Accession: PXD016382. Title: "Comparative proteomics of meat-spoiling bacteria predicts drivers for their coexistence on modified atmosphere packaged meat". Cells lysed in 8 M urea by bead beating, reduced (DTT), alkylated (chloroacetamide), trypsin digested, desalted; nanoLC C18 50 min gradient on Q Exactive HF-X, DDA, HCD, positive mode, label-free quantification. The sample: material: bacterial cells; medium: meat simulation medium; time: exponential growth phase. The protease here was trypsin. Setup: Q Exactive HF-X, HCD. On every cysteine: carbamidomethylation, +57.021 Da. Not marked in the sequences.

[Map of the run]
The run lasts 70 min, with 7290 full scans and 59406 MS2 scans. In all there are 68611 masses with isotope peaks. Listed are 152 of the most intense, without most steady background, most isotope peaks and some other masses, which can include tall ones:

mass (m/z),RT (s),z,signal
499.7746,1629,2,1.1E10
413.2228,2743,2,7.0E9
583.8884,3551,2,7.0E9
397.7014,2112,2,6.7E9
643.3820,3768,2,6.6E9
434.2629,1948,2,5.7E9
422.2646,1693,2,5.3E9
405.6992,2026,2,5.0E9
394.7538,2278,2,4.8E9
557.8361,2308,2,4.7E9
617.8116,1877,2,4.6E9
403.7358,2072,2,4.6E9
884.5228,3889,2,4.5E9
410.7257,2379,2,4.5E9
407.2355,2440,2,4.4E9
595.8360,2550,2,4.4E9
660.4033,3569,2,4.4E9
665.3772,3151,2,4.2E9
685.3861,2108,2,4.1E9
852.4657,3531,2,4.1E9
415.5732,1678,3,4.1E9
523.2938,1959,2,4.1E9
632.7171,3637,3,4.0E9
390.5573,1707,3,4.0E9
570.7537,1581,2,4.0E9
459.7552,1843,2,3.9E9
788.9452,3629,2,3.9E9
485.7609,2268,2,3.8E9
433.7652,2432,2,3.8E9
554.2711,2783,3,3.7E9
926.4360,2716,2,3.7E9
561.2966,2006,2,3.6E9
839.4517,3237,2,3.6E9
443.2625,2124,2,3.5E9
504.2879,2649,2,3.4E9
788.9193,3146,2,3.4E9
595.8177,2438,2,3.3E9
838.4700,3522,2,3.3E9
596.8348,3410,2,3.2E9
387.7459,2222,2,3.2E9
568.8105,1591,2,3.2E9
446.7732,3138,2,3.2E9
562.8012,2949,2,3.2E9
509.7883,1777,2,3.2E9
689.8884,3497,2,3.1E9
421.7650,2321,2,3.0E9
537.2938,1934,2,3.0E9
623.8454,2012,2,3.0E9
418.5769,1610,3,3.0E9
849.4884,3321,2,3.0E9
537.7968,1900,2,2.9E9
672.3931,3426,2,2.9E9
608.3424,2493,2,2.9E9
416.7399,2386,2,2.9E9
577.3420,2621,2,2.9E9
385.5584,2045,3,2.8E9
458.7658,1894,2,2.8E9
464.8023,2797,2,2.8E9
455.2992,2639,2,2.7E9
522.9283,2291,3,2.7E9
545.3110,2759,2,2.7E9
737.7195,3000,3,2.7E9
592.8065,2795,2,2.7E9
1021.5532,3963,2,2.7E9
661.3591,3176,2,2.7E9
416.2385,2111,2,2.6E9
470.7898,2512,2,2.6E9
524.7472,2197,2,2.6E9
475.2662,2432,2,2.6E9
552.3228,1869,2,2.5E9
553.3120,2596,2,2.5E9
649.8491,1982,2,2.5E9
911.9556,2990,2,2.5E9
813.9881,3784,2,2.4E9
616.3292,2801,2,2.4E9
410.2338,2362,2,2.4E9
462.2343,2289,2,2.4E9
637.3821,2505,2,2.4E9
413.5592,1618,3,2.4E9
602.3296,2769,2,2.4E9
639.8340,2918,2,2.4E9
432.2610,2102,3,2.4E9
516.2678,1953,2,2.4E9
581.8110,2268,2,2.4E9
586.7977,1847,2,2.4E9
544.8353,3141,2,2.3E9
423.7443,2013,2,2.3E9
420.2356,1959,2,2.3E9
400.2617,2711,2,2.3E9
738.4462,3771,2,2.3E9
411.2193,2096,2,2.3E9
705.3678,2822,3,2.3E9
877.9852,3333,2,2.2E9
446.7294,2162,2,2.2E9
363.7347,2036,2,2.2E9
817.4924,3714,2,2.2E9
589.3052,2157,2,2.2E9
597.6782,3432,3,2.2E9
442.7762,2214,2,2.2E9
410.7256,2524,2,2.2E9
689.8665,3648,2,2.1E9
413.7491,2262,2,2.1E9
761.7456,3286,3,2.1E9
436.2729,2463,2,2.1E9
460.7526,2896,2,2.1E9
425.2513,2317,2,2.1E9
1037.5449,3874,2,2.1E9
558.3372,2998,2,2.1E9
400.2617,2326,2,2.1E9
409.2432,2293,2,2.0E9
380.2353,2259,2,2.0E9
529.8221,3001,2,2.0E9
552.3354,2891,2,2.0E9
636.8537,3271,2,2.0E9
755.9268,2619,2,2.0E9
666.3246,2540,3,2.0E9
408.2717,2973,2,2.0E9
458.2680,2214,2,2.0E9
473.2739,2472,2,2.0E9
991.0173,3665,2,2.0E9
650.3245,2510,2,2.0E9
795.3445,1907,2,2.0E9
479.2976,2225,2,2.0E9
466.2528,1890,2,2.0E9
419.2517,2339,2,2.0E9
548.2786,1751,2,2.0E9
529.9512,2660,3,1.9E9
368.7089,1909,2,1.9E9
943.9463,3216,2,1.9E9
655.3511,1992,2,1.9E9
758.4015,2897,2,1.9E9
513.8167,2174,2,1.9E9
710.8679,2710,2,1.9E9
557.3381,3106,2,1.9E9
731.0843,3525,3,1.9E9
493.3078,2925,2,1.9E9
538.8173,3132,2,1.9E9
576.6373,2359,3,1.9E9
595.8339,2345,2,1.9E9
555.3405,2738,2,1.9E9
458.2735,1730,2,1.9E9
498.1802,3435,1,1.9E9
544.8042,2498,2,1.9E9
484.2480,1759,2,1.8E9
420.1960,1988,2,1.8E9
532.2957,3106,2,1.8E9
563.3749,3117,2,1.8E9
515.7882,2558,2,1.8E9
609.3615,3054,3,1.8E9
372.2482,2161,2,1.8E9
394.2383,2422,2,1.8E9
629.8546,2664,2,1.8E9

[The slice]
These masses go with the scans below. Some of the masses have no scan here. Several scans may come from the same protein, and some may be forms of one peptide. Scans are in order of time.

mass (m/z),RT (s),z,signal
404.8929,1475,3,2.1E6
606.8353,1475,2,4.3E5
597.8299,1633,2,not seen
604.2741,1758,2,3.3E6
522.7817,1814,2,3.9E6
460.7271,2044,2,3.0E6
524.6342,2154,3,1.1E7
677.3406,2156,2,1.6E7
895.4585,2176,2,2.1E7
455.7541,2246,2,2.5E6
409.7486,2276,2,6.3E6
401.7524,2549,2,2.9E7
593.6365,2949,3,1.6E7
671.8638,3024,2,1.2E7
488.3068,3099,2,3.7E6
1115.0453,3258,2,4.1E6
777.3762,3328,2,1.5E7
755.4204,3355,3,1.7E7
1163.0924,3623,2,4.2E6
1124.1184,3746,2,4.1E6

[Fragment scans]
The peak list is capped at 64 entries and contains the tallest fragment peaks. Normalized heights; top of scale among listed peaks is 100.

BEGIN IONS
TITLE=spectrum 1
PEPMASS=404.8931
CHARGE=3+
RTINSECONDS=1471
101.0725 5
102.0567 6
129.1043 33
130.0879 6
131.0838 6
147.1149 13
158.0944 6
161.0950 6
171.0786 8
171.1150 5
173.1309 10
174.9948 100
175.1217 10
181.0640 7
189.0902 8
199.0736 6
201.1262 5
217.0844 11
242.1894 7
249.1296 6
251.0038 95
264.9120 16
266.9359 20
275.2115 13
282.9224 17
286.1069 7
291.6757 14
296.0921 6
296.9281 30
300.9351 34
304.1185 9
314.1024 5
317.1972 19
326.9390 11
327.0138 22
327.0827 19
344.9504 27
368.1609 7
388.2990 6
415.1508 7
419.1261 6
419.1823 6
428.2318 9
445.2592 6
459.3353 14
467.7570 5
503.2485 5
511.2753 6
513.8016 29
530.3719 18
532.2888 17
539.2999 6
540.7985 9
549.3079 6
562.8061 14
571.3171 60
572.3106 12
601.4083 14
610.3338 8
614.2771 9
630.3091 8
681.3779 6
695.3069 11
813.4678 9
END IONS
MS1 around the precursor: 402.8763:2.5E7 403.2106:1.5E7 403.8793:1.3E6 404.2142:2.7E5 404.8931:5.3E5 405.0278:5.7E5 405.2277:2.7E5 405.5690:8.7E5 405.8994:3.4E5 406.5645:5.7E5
Peaks accounted for: 571.3171: y11++; 513.8016: y10++; 317.1972: y3; 532.2888: y5; 562.8061: y11-NH3++; 175.1217: y1; 428.2318: y4-NH3; 813.4678: y8; 610.3338: b6; 445.2592: y4; 249.1296: b5++; 681.3779: b7; 158.0944: y1-NH3; 101.0725: imm Q
Proposed sequence: AN[+0.9840]GRPLASQAAR
Estimated confidence: 99%
Protein: Penicillin-binding protein (BTBSAS_30099, A0A1D2KPS3)

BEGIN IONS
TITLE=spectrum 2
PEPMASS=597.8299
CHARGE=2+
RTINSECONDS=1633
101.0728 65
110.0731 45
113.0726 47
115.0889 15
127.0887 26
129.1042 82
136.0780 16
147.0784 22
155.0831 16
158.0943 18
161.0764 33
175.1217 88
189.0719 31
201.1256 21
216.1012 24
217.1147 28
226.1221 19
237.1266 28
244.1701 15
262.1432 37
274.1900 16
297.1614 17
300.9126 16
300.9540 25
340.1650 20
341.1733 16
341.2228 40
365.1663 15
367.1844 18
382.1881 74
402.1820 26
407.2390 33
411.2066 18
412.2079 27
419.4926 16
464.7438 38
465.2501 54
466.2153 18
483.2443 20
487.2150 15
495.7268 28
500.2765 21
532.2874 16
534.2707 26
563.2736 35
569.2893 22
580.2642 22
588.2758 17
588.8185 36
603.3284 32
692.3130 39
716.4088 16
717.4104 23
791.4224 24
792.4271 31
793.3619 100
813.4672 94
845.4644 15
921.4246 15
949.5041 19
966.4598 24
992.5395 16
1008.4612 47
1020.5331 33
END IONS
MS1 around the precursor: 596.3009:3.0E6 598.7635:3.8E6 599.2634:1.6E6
Peaks accounted for: 813.4672: y8; 175.1217: y1; 382.1881: b4; 101.0728: imm Q; 588.8185: precursor-H2O++; 407.2390: y8++; 1020.5331: b11; 603.3284: y6; 949.5041: b10; 158.0943: y1-NH3; 367.1844: b8-NH3++; 532.2874: y5; 992.5395: a11; 716.4088: y7; 365.1663: b4-NH3
Proposed sequence: AN[-17.0265]GRPLASQAAR
Estimated confidence: 35%
Protein: Penicillin-binding protein (BTBSAS_30099, A0A1D2KPS3), if the peptide is right

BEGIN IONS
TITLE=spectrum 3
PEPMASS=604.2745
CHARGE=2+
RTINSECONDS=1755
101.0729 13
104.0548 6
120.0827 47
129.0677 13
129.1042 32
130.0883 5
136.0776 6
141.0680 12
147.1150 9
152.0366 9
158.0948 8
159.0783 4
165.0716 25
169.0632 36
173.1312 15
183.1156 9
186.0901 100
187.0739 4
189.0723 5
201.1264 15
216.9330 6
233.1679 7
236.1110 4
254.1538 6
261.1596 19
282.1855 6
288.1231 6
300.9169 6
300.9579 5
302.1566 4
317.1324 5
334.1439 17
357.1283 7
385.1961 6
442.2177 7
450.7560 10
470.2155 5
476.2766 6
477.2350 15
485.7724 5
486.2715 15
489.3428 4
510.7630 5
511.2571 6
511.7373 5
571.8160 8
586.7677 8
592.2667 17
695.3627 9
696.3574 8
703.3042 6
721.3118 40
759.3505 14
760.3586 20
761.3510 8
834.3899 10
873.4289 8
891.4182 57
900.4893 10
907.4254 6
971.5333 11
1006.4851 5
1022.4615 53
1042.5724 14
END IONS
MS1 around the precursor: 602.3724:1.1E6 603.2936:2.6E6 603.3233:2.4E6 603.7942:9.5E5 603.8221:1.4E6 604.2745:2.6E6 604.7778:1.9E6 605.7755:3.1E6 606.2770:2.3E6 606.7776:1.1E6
Peaks accounted for: 186.0901: b2; 891.4182: y8; 1022.4615: y9; 721.3118: y6; 169.0632: b2-NH3; 129.1042: y1-H2O; 261.1596: y2; 592.2667: y5; 477.2350: y4; 101.0729: imm Q; 834.3899: y7; 147.1150: y1; 158.0948: a2; 357.1283: b4-NH3; 288.1231: y5-NH3++; 703.3042: y6-H2O; 104.0548: imm M; 130.0883: y1-NH3; 189.0723: int(MG); 317.1324: b3; 470.2155: b5-NH3; 511.7373: y9++; 302.1566: int(MGI)
Proposed sequence: GQMGIEDSENK
Estimated confidence: 99%
Protein: Penicillin-binding protein (BTBSAS_30099, A0A1D2KPS3)

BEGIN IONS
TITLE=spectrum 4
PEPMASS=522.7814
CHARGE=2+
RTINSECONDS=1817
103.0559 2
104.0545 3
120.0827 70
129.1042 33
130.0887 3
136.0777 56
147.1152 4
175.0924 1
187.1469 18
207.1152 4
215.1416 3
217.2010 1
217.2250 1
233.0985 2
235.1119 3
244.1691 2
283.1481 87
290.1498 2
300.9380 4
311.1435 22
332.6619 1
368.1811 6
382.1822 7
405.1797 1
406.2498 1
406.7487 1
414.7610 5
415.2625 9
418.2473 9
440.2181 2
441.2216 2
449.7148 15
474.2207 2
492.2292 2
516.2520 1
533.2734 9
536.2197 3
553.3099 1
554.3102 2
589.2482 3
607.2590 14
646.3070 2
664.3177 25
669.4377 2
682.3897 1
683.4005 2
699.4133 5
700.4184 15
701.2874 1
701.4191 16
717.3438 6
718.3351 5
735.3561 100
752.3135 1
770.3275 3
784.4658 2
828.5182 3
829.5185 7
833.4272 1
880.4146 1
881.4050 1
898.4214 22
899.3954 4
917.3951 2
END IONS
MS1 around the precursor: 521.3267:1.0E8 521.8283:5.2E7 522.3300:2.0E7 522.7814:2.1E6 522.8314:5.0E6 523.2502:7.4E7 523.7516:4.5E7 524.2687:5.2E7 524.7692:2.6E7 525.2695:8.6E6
Peaks accounted for: 129.1042: y1-H2O; 147.1152: y1; 130.0887: y1-NH3; 104.0545: imm M; 784.4658: y7; 233.0985: a2; 669.4377: y6; 244.1691: y2; 881.4050: b8-NH3
Proposed sequence: MEDPSKLPK
Estimated confidence: 90%
Protein: Penicillin-binding protein (BTBSAS_30099, A0A1D2KPS3)
Probably mixed in: FYAMDRDK, charge 2, m/z 523.25; its peaks: 311.1435: b2; 382.1822: b3; 418.2473: y3; 533.2734: y4; 664.3177: y5; 735.3561: y6; 898.4214: y7

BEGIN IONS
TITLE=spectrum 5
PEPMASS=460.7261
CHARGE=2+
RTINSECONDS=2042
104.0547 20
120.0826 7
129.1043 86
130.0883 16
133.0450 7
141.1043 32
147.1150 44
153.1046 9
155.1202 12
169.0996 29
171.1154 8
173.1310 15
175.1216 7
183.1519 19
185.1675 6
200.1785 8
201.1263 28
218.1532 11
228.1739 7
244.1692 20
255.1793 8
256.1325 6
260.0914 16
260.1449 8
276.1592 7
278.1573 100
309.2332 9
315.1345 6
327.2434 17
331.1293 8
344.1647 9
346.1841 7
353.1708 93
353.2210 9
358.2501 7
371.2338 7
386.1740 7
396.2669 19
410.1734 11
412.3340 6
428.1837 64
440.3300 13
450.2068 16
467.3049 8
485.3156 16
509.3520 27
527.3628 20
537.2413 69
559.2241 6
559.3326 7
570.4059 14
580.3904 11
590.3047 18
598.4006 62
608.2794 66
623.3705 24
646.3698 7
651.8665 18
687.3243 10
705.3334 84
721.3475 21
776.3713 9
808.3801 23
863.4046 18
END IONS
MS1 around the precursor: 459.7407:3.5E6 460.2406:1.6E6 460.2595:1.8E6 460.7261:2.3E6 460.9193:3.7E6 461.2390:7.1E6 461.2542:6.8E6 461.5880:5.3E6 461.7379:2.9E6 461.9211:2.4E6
Peaks accounted for: 278.1573: y2; 129.1043: y1-H2O; 147.1150: y1; 104.0547: imm M; 130.0883: y1-NH3; 260.1449: y2-H2O; 559.3326: y5; 133.0450: imm C(cam); 646.3698: y6
Proposed sequence: GGCSPLAMK
Estimated confidence: 99%
Protein: Cys-tRNA(Pro)/Cys-tRNA(Cys) deacylase (CNY62_07370, A0A1D2LT20)

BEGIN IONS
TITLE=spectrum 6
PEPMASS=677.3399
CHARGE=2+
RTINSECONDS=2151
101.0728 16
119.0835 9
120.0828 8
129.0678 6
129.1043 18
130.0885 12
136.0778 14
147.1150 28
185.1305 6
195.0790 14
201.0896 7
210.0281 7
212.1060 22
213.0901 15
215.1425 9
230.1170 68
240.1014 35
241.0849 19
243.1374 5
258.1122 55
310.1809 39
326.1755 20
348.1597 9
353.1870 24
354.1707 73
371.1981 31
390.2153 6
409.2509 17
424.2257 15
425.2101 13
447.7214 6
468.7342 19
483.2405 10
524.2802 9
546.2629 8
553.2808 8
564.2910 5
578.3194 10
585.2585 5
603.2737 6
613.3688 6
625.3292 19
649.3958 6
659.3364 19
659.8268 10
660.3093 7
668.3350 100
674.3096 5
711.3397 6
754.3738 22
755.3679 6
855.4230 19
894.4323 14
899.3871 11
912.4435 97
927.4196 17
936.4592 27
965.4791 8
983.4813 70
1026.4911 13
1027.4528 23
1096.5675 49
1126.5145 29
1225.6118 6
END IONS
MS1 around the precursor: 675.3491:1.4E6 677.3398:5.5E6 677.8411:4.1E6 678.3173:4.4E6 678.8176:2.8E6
Peaks accounted for: 668.3350: precursor-H2O++; 912.4435: y8; 354.1707: b3-NH3; 983.4813: y9; 230.1170: a2; 258.1122: b2; 1096.5675: y10; 310.1809: y2; 240.1014: b2-H2O; 371.1981: b3; 147.1150: y1; 353.1870: b3-H2O; 754.3738: y6; 625.3292: y5; 241.0849: b2-NH3; 855.4230: y7; 129.1043: y1-H2O; 927.4196: b9-H2O; 409.2509: y3; 101.0728: a1; 424.2257: b4-H2O; 136.0778: imm Y; 894.4323: y8-H2O; 425.2101: b4-NH3; 1026.4911: b10-H2O; 130.0885: y1-NH3; 483.2405: y9-H2O++; 524.2802: y4; 215.1425: int(EL-CO); 965.4791: y9-H2O; 711.3397: b7-H2O; 185.1305: int(LA); 447.7214: y8-H2O++; 129.0678: int(AG); 1225.6118: y11; 243.1374: int(EL)
Proposed sequence: QELAGTETDVYK
Estimated confidence: 99%
Protein: ABC transporter permease (oppC, A0A1D2KNP5)

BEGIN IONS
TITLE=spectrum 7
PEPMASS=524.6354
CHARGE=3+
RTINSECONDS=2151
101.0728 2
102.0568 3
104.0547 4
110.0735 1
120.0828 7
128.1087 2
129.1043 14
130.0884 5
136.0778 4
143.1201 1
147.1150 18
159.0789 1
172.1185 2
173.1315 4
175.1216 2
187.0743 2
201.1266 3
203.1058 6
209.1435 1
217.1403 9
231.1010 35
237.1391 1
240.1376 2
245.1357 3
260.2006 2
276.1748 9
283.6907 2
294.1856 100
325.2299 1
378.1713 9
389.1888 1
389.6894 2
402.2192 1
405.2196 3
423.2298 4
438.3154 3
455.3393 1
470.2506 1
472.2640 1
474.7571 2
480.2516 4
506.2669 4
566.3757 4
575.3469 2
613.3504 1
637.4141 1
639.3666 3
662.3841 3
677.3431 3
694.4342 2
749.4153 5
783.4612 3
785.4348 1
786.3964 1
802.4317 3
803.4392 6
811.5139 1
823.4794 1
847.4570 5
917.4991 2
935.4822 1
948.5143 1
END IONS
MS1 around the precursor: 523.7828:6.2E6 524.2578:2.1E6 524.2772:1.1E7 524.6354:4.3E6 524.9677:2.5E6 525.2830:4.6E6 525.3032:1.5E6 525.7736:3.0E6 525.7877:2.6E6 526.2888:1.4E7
Peaks accounted for: 147.1150: y1; 129.1043: y1-H2O; 749.4153: y7; 130.0884: y1-NH3; 566.3757: b5; 438.3154: b4; 102.0568: imm E; 662.3841: y6; 283.6907: b5++; 694.4342: b7; 575.3469: y5; 101.0728: imm Q; 260.2006: y2; 935.4822: y9; 637.4141: b6; 823.4794: b8; 325.2299: b3
Proposed sequence: KPVIQAGESSTDVIK
Estimated confidence: 99%
Protein: Penicillin-binding protein (BTBSAS_30099, A0A1D2KPS3)

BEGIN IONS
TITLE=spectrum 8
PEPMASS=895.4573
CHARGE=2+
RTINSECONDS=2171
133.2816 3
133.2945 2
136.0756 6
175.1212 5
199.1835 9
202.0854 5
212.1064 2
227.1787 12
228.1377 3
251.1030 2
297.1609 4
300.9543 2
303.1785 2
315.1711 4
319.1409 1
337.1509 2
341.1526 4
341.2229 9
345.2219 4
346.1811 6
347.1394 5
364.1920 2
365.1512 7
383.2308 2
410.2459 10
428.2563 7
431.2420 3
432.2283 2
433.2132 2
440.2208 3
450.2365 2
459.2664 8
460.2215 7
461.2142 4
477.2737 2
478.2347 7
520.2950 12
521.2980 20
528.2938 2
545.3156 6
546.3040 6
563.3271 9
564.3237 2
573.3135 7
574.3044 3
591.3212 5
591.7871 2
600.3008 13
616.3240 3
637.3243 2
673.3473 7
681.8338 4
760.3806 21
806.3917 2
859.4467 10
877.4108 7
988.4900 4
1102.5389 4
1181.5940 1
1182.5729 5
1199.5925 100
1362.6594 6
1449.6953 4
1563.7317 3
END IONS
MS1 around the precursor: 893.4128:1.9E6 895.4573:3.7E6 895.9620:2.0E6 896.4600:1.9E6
Peaks accounted for: 1199.5925: y11; 760.3806: y7; 600.3008: y11++; 227.1787: b2; 859.4467: y8; 410.2459: b4-H2O; 341.2229: b3; 563.3271: a5; 199.1835: a2; 428.2563: b4; 673.3473: y6; 478.2347: int(LNSY); 365.1512: int(NSY); 573.3135: b5-H2O; 136.0756: imm Y; 1362.6594: y12; 202.0854: int(NS); 591.3212: b5; 175.1212: y1; 347.1394: int(NSY-H2O); 1182.5729: y11-NH3; 1449.6953: y13; 681.8338: y12++; 315.1711: int(LNS); 341.1526: int(PNE); 1102.5389: y10; 297.1609: int(LNS-H2O); 988.4900: y9; 431.2420: y3; 228.1377: int(LN); 616.3240: y5; 1563.7317: y14; 440.2208: int(PNEV); 212.1064: int(PN); 591.7871: y11-NH3++; 303.1785: y2
Proposed sequence: ILNSYPNEVSGGQQQR
Estimated confidence: 99%
Protein: ABC transporter (ATP-binding protein) efflux of cationic peptides bacitracin ABC efflux transporter (yxdL, A0A1D2L950)

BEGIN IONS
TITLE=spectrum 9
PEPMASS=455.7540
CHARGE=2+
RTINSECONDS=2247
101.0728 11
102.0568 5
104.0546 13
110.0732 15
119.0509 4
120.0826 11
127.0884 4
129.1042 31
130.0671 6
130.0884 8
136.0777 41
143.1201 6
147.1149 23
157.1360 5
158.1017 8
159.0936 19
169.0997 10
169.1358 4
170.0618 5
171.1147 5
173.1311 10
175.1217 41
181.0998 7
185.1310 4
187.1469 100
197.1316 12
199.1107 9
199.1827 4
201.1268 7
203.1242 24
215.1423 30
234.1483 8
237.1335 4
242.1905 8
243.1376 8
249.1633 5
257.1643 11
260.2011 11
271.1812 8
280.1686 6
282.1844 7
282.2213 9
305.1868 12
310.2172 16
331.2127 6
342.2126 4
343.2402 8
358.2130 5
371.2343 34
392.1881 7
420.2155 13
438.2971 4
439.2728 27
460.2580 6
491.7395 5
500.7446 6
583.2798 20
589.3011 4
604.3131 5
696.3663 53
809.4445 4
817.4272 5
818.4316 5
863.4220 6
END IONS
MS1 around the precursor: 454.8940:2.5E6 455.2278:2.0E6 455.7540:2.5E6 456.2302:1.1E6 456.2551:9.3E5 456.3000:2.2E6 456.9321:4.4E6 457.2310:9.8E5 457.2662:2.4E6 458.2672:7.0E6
Peaks accounted for: 187.1469: a2; 696.3663: y6; 136.0777: imm Y; 129.1042: y1-H2O; 215.1423: b2; 147.1149: y1; 583.2798: y5; 310.2172: b3-H2O; 420.2155: y4; 197.1316: b2-H2O; 305.1868: y3; 234.1483: y2; 130.0884: y1-NH3; 392.1881: int(LYD); 809.4445: y7
Proposed sequence: TILYDASK
Estimated confidence: 50%
Other possibilities: TLLYDASK, probability 50%
Leucine and isoleucine cannot be told apart here.
Protein: Putative transcriptional regulator (BTBSAS_40021, A0A2X0S3Q0)

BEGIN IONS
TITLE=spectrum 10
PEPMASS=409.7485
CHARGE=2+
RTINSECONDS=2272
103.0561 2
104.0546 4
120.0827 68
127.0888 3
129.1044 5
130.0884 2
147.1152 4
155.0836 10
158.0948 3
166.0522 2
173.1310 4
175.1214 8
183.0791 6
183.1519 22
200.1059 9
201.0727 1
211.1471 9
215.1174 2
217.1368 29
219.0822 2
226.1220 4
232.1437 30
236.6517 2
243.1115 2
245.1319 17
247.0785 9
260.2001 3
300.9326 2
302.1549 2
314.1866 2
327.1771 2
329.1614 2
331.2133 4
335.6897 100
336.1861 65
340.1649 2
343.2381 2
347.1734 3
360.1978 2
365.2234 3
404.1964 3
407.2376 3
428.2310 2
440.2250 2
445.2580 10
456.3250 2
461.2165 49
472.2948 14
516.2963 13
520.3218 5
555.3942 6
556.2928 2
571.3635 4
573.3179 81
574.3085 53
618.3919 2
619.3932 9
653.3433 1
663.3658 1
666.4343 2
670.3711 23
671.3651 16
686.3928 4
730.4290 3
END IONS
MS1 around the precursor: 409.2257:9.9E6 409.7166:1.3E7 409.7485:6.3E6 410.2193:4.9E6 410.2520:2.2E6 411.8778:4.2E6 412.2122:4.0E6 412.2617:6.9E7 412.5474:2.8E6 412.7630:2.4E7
Peaks accounted for: 619.3932: y5; 200.1059: b2; 183.0791: b2-NH3; 555.3942: y5-CH4SO; 129.1044: y1-H2O; 520.3218: y4; 104.0546: imm M; 147.1152: y1; 407.2376: y3; 730.4290: y6-NH3; 260.2001: y2; 456.3250: y4-CH4SO; 130.0884: y1-NH3; 343.2381: y3-CH4SO
Proposed sequence: AQVLM[+15.9949]LK
Estimated confidence: 90%
Protein: ABC transporter permease (oppC, A0A1D2KNP5)

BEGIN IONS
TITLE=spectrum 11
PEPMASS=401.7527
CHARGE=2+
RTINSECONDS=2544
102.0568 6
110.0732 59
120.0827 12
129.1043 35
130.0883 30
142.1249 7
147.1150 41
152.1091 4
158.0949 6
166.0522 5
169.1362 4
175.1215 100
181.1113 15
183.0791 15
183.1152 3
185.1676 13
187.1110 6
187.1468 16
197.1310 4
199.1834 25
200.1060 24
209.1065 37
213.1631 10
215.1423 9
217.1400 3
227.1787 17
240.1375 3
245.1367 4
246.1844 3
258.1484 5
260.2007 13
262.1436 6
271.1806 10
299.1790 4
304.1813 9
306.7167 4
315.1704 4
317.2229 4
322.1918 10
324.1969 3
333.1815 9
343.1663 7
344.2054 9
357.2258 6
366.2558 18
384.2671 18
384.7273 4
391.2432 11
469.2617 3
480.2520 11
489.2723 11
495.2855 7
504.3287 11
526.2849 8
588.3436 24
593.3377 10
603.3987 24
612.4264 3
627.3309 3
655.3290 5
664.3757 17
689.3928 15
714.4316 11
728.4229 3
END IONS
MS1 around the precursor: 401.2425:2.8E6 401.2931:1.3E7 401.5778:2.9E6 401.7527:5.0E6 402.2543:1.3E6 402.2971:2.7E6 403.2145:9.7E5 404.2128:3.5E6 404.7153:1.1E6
Compared with scan 10, the neutral mass is about 15.99 Da lighter. Recurring here: scan 10's b2, y1 and y2. Shifted by that mass: that scan's y3 to 391.2432, y4 to 504.3287, y5 to 603.3987.
Peaks accounted for: 147.1150: y1; 129.1043: y1-H2O; 130.0883: y1-NH3; 200.1060: b2; 603.3987: y5; 183.0791: b2-NH3; 260.2007: y2; 504.3287: y4; 391.2432: y3; 714.4316: y6-NH3; 271.1806: a3; 344.2054: int(VLM); 299.1790: b3
Proposed sequence: AQVLMLK
Estimated confidence: 98%
Protein: ABC transporter permease (oppC, A0A1D2KNP5)

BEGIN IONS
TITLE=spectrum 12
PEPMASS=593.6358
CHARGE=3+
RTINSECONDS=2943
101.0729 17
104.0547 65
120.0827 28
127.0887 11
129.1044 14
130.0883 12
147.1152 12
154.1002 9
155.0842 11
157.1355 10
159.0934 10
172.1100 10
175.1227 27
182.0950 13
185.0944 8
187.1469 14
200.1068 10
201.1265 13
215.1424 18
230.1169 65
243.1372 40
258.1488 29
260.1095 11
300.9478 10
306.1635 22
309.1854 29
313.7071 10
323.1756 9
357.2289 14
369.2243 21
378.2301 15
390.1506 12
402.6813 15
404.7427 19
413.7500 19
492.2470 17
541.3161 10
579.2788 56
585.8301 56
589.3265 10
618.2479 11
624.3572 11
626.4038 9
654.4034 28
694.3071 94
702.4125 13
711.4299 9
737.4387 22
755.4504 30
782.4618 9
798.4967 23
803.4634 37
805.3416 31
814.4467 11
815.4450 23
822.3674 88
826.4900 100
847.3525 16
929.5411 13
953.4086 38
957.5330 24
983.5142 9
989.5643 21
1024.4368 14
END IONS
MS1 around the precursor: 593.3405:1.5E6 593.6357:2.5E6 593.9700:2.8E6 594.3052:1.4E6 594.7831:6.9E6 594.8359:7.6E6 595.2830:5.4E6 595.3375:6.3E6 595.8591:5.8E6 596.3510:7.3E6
Peaks accounted for: 826.4900: b8; 694.3071: y5; 822.3674: y6; 104.0547: imm M; 579.2788: y4; 953.4086: y7; 805.3416: y6-NH3; 755.4504: b7; 654.4034: b6; 175.1227: y1; 957.5330: b9; 798.4967: a8; 737.4387: b7-H2O; 306.1635: y2; 369.2243: b7-H2O++; 404.7427: b8-H2O++; 413.7500: b8++; 215.1424: int(LT); 101.0729: imm Q; 492.2470: y3; 402.6813: y6-H2O++; 378.2301: b7++; 357.2289: b3; 187.1469: int(LT-CO); 201.1265: b2; 929.5411: a9; 260.1095: int(MQ); 159.0934: imm W; 541.3161: b5; 626.4038: a6; 185.0944: int(PS)
Proposed sequence: ISRPSLTAMQDSWMR
Estimated confidence: 99%
Protein: ABC transporter permease (oppC, A0A1D2KNP5)

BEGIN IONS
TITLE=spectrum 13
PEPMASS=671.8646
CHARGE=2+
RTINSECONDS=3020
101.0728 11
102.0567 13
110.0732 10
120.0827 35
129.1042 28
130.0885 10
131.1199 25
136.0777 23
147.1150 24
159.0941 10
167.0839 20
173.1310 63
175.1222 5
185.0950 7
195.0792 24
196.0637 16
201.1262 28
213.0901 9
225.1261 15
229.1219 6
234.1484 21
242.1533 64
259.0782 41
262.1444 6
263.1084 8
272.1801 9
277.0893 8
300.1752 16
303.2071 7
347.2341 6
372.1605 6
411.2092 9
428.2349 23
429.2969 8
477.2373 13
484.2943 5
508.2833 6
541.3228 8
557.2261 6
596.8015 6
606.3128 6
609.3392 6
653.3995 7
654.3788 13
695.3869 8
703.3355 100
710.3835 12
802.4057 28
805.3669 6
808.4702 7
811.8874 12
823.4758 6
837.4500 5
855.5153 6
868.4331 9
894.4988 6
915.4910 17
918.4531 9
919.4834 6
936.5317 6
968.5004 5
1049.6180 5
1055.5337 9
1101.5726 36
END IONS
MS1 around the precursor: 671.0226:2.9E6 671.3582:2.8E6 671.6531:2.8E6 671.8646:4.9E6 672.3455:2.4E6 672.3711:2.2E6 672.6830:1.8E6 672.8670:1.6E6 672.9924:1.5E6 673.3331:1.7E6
Peaks accounted for: 703.3355: y6; 242.1533: b2; 1101.5726: y9; 802.4057: y7; 129.1042: y1-H2O; 147.1150: y1; 428.2349: b3; 915.4910: y8; 225.1261: b2-NH3; 102.0567: imm E; 477.2373: y4; 101.0728: imm Q; 130.0885: y1-NH3; 159.0941: imm W; 411.2092: b3-NH3; 541.3228: b4; 557.2261: int(PESNE); 606.3128: y10-H2O++
Proposed sequence: LQWLVPESNEK
Estimated confidence: 99%
Protein: Putative transcriptional regulatorCro/CI family (BTBSAS_10139, A0A1D2LEF7)

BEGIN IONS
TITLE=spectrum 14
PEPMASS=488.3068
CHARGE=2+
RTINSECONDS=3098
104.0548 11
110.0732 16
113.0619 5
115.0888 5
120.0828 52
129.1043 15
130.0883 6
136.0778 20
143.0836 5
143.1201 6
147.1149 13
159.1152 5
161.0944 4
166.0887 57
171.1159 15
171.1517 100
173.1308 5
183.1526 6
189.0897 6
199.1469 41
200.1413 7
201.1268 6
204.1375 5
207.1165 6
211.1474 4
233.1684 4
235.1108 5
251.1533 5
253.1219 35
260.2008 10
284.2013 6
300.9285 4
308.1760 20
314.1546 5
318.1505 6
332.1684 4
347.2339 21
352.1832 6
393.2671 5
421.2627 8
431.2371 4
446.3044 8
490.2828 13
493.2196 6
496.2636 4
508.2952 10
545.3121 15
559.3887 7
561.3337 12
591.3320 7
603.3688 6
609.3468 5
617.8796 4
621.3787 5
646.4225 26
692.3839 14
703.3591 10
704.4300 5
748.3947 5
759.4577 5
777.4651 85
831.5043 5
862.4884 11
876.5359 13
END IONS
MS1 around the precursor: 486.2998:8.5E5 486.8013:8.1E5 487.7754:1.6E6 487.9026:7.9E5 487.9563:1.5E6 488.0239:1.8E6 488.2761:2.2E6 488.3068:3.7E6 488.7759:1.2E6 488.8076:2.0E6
Peaks accounted for: 171.1517: a2; 777.4651: y7; 199.1469: b2; 646.4225: y6; 347.2339: y3; 129.1043: y1-H2O; 147.1149: y1; 876.5359: y8; 104.0548: imm M; 260.2008: y2; 446.3044: y4; 559.3887: y5; 130.0883: y1-NH3; 201.1268: int(SL); 318.1505: int(VMS); 173.1308: int(SL-CO); 759.4577: y7-H2O; 332.1684: int(MSL); 431.2371: int(VMSL)
Proposed sequence: VVMSLVSLK
Estimated confidence: 99%
Protein: Putative TetR family transcriptional regulator (BTBSAS_210011, A0A1D2LHV7)

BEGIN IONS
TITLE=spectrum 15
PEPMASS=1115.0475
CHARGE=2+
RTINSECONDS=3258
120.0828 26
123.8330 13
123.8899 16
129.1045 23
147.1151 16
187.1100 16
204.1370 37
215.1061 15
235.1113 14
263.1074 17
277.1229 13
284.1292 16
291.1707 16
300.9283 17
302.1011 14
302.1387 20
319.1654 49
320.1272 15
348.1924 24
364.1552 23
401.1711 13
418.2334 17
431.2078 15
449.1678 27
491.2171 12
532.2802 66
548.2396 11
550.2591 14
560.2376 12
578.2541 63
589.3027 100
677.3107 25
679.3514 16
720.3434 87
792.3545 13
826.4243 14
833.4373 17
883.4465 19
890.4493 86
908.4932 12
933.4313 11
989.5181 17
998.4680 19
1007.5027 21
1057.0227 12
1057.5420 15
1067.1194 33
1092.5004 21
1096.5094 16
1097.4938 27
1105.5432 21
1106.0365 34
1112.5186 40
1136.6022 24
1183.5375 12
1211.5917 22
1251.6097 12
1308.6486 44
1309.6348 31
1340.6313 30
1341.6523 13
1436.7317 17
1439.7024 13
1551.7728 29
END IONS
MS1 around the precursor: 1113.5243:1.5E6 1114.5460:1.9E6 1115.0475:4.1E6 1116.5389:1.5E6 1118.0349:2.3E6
Peaks accounted for: 589.3027: y7; 720.3434: y8; 890.4493: y10; 532.2802: y6; 578.2541: b5; 1308.6486: y14; 204.1370: y2; 1106.0365: precursor-NH3++; 1551.7728: y16; 120.0828: imm F; 1136.6022: y12; 348.1924: y4; 129.1045: y1-H2O; 364.1552: int(SFE); 1007.5027: y20++; 1092.5004: b10; 1105.5432: precursor-H2O++; 302.1387: b3; 1436.7317: y15; 833.4373: y9; 989.5181: y11; 263.1074: int(DF); 291.1707: y3; 187.1100: a2; 147.1151: y1; 284.1292: b3-H2O; 215.1061: b2; 320.1272: int(GDF); 235.1113: int(SF); 550.2591: a5; 792.3545: b7; 277.1229: int(FE); 1057.0227: y21++; 560.2376: b5-H2O; 1251.6097: y13; 491.2171: int(FEVD)
Proposed sequence: DVSFEVDKGDFVGIMGPSGSGK selected as M+1
Estimated confidence: 99%
Protein: ABC transporter (ATP-binding protein) efflux of cationic peptides bacitracin ABC efflux transporter (yxdL, A0A1D2L950)

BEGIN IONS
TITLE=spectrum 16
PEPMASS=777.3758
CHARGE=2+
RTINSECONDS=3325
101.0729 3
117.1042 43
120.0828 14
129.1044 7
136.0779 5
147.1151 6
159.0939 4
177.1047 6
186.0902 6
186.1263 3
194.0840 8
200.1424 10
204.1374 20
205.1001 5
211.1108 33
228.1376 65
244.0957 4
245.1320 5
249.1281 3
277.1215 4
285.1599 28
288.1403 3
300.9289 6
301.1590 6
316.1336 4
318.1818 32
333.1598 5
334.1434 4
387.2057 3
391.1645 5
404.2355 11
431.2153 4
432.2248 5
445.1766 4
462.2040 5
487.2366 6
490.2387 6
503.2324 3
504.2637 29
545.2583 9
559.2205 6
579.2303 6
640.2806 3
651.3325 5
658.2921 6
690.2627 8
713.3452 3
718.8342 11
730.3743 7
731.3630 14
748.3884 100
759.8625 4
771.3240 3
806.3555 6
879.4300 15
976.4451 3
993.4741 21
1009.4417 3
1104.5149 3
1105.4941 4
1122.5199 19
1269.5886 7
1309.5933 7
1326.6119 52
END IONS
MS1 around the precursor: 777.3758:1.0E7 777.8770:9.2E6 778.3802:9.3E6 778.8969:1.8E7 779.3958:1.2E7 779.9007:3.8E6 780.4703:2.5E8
Peaks accounted for: 748.3884: y6; 228.1376: b2; 1326.6119: y11; 211.1108: b2-NH3; 318.1818: y3; 504.2637: y4; 285.1599: b3; 993.4741: y8; 204.1374: y2; 1122.5199: y9; 879.4300: y7; 731.3630: y6-NH3; 120.0828: imm F; 718.8342: y12-H2O++; 200.1424: a2; 545.2583: int(PFWN); 1269.5886: y10; 129.1044: y1-H2O; 1309.5933: y11-NH3; 147.1151: y1; 806.3555: b7; 487.2366: y4-NH3; 186.0902: int(QG); 658.2921: b6-NH3; 177.1047: int(GF-CO); 333.1598: int(QGF); 651.3325: y5; 462.2040: int(QGFE); 245.1320: int(PF); 205.1001: int(GF); 391.1645: int(FEN); 316.1336: int(GFE-H2O); 431.2153: int(PFW); 1105.4941: y9-NH3; 159.0939: imm W; 277.1215: int(FE); 244.0957: int(EN); 334.1434: int(GFE); 101.0729: imm Q; 1104.5149: y9-H2O; 249.1281: int(FE-CO); 976.4451: y8-NH3; 186.1263: y2-H2O
Proposed sequence: VQGFENMPFWNGK
Estimated confidence: 99%
Protein: ABC transporter permease (oppC, A0A1D2KNP5)

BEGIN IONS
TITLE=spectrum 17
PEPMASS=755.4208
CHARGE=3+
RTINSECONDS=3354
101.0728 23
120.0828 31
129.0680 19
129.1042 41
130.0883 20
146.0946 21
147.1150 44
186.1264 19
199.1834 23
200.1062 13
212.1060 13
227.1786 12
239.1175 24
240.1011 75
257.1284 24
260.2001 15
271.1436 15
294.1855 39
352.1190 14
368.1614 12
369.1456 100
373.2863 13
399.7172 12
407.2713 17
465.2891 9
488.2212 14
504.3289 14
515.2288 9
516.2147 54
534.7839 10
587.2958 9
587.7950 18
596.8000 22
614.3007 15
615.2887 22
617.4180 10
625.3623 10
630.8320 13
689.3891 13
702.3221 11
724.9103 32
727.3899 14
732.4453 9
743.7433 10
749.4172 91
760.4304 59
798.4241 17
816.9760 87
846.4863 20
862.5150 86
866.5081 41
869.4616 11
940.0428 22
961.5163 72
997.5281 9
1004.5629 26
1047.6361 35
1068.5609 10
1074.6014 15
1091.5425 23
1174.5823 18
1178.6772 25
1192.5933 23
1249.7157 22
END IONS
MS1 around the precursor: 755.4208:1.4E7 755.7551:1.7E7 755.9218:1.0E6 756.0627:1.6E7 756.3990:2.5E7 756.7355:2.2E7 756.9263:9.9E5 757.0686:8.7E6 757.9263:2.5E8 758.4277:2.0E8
Peaks accounted for: 369.1456: b3-NH3; 749.4172: precursor-H2O+++; 816.9760: y16++; 862.5150: y8; 240.1011: b2-NH3; 760.4304: y15++; 516.2147: b4-NH3; 147.1150: y1; 866.5081: y17++; 129.1042: y1-H2O; 294.1855: y2; 1047.6361: y10; 724.9103: y14++; 120.0828: imm F; 1004.5629: y19++; 1178.6772: y11; 239.1175: b2-H2O; 257.1284: b2; 199.1834: int(IL-CO); 101.0728: a1; 615.2887: b5-NH3; 940.0428: y18++; 1249.7157: y12; 130.0883: y1-NH3; 186.1264: int(GK); 407.2713: y3; 798.4241: b7-H2O; 271.1436: int(AAQ); 614.3007: b5-H2O; 727.3899: b6-H2O; 200.1062: int(AQ); 689.3891: y13++; 368.1614: b3-H2O; 227.1786: int(IL); 869.4616: b8-H2O; 625.3623: y12++; 1068.5609: b10-H2O; 997.5281: b9-H2O; 515.2288: b4-H2O
Proposed sequence: QQEFVLAAQAMGKPTSGILFK
Estimated confidence: 99%
Protein: ABC transporter permease (oppC, A0A1D2KNP5)

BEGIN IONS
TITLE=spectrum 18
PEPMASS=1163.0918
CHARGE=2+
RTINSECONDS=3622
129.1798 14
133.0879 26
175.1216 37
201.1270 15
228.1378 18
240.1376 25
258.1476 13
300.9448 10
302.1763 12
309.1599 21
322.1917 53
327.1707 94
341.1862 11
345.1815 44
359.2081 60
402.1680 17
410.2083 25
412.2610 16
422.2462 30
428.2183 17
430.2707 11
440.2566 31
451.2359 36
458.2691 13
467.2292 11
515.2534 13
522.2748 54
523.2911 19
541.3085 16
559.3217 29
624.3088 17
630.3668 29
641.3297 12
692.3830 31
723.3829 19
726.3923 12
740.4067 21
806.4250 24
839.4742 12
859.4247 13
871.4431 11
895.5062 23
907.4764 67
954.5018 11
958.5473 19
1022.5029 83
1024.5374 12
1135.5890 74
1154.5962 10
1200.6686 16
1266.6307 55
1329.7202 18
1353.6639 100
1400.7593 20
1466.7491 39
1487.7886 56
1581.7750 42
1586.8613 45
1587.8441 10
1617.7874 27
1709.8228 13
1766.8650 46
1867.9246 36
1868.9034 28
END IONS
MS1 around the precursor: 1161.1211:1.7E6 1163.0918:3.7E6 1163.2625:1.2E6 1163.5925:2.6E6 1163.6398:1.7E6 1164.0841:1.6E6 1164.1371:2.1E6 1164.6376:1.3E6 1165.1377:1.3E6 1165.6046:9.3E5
Peaks accounted for: 1353.6639: y12; 327.1707: b4-H2O; 1022.5029: y9; 1135.5890: y10; 907.4764: y8; 1266.6307: y11; 522.2748: y4; 322.1917: y2; 1766.8650: y16; 345.1815: b4; 1581.7750: y14; 1466.7491: y13; 175.1216: y1; 1867.9246: y17; 451.2359: y3; 440.2566: b5-H2O; 692.3830: y6; 559.3217: b6; 240.1376: b3-H2O; 806.4250: y7; 402.1680: int(TGQD); 541.3085: b6-H2O; 201.1270: int(SI); 458.2691: b5; 258.1476: b3; 1709.8228: y15; 859.4247: b9; 302.1763: int(SIT); 726.3923: b8-H2O; 430.2707: a5; 954.5018: b10-H2O
Proposed sequence: GSISITGQDLSMLDTNGLAEFR
Estimated confidence: 99%
Protein: ABC transporter (ATP-binding protein) efflux of cationic peptides bacitracin ABC efflux transporter (yxdL, A0A1D2L950)

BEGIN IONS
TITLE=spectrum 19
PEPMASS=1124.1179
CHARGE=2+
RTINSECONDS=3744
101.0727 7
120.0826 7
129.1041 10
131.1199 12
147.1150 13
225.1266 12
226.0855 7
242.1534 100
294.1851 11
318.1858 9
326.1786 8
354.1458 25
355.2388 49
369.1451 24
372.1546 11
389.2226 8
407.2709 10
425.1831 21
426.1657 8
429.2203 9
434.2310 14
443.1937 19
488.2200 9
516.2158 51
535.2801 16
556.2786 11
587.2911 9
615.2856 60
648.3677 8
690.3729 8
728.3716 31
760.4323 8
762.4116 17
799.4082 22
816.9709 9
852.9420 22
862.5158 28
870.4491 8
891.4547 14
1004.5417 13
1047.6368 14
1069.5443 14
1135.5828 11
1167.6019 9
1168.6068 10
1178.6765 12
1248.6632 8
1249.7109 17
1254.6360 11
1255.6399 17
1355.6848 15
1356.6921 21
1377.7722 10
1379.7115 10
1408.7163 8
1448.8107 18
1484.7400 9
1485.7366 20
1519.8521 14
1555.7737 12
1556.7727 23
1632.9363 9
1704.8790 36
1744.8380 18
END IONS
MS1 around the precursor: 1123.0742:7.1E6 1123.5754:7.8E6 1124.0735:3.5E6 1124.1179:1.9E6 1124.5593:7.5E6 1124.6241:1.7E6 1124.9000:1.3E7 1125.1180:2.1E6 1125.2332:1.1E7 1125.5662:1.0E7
Against scan 17, this peptide measures about 17.02 Da lighter. Recurring here: scan 17's y2, y3, y8, y10, y11, y12, y15++ and y16++.
Peaks accounted for: 615.2856: b5; 516.2158: b4; 728.3716: b6; 862.5158: y8; 369.1451: b3; 799.4082: b7; 1448.8107: y14; 1249.7109: y12; 1069.5443: b10; 1519.8521: y15; 1047.6368: y10; 147.1150: y1; 1178.6765: y11; 294.1851: y2; 129.1041: y1-H2O; 407.2709: y3; 1377.7722: y13; 587.2911: a5; 488.2200: a4; 1632.9363: y16; 816.9709: y16++; 760.4323: y15++; 870.4491: b8; 120.0826: imm F; 101.0727: imm Q
Proposed sequence: [-17.0265]-QQEFVLAAQAMGKPTSGILFK
Estimated confidence: 99%
Protein: ABC transporter permease (oppC, A0A1D2KNP5)
Probably mixed in: IQLFGMAETSYLENLTSAEK, charge 2, m/z 1123.07; its peaks: 242.1534: b2; 355.2388: b3; 434.2310: y4; 535.2801: y5; 648.3677: y6; 690.3729: b6; 762.4116: y7; 891.4547: y8; 1004.5417: y9; 1167.6019: y10; 1254.6360: y11; 1355.6848: y12; 1484.7400: y13; 1555.7737: y14

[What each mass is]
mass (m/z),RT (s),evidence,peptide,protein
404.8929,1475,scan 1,AN[+0.9840]GRPLASQAAR,Penicillin-binding protein (A0A1D2KPS3)
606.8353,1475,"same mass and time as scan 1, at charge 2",AN[+0.9840]GRPLASQAAR,Penicillin-binding protein (A0A1D2KPS3)
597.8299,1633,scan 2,AN[-17.0265]GRPLASQAAR (only a guess),"Penicillin-binding protein (A0A1D2KPS3), if the peptide is right"
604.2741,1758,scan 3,GQMGIEDSENK,Penicillin-binding protein (A0A1D2KPS3)
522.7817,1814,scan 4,MEDPSKLPK,Penicillin-binding protein (A0A1D2KPS3)
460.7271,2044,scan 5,GGCSPLAMK,Cys-tRNA(Pro)/Cys-tRNA(Cys) deacylase (A0A1D2LT20)
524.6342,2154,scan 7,KPVIQAGESSTDVIK,Penicillin-binding protein (A0A1D2KPS3)
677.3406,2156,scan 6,QELAGTETDVYK,oppC
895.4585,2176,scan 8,ILNSYPNEVSGGQQQR,yxdL
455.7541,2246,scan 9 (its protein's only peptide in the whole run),TILYDASK (I or L uncertain),Putative transcriptional regulator (A0A2X0S3Q0) (rests on one peptide)
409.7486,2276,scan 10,AQVLM[+15.9949]LK,oppC
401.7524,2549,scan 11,AQVLMLK,oppC
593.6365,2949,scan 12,ISRPSLTAMQDSWMR,oppC
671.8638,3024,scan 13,LQWLVPESNEK,Putative transcriptional regulatorCro/CI family (A0A1D2LEF7)
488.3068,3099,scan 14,VVMSLVSLK,Putative TetR family transcriptional regulator (A0A1D2LHV7)
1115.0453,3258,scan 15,DVSFEVDKGDFVGIMGPSGSGK selected as M+1,yxdL
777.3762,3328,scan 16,VQGFENMPFWNGK,oppC
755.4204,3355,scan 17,QQEFVLAAQAMGKPTSGILFK,oppC
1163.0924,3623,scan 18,GSISITGQDLSMLDTNGLAEFR,yxdL
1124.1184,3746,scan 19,[-17.0265]-QQEFVLAAQAMGKPTSGILFK,oppC

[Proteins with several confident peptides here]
- Scans 1, 3, 4 and 7: 4 peptides of Penicillin-binding protein (BTBSAS_30099, A0A1D2KPS3). These scans cover residues 39-50, 194-204, 557-571 and 709-717 of its 749 residues. Scan 2 may belong here too.
- Scans 6, 10, 11, 12, 16, 17 and 19: 5 peptides of ABC transporter permease (oppC, A0A1D2KNP5). These scans cover residues 27-41, 87-111 and 222-249 of its 340 residues.
- Scans 8, 15 and 18: 3 peptides of ABC transporter (ATP-binding protein) efflux of cationic peptides bacitracin ABC efflux transporter (yxdL, A0A1D2L950). These scans cover residues 28-49, 65-86 and 139-154 of its 252 residues.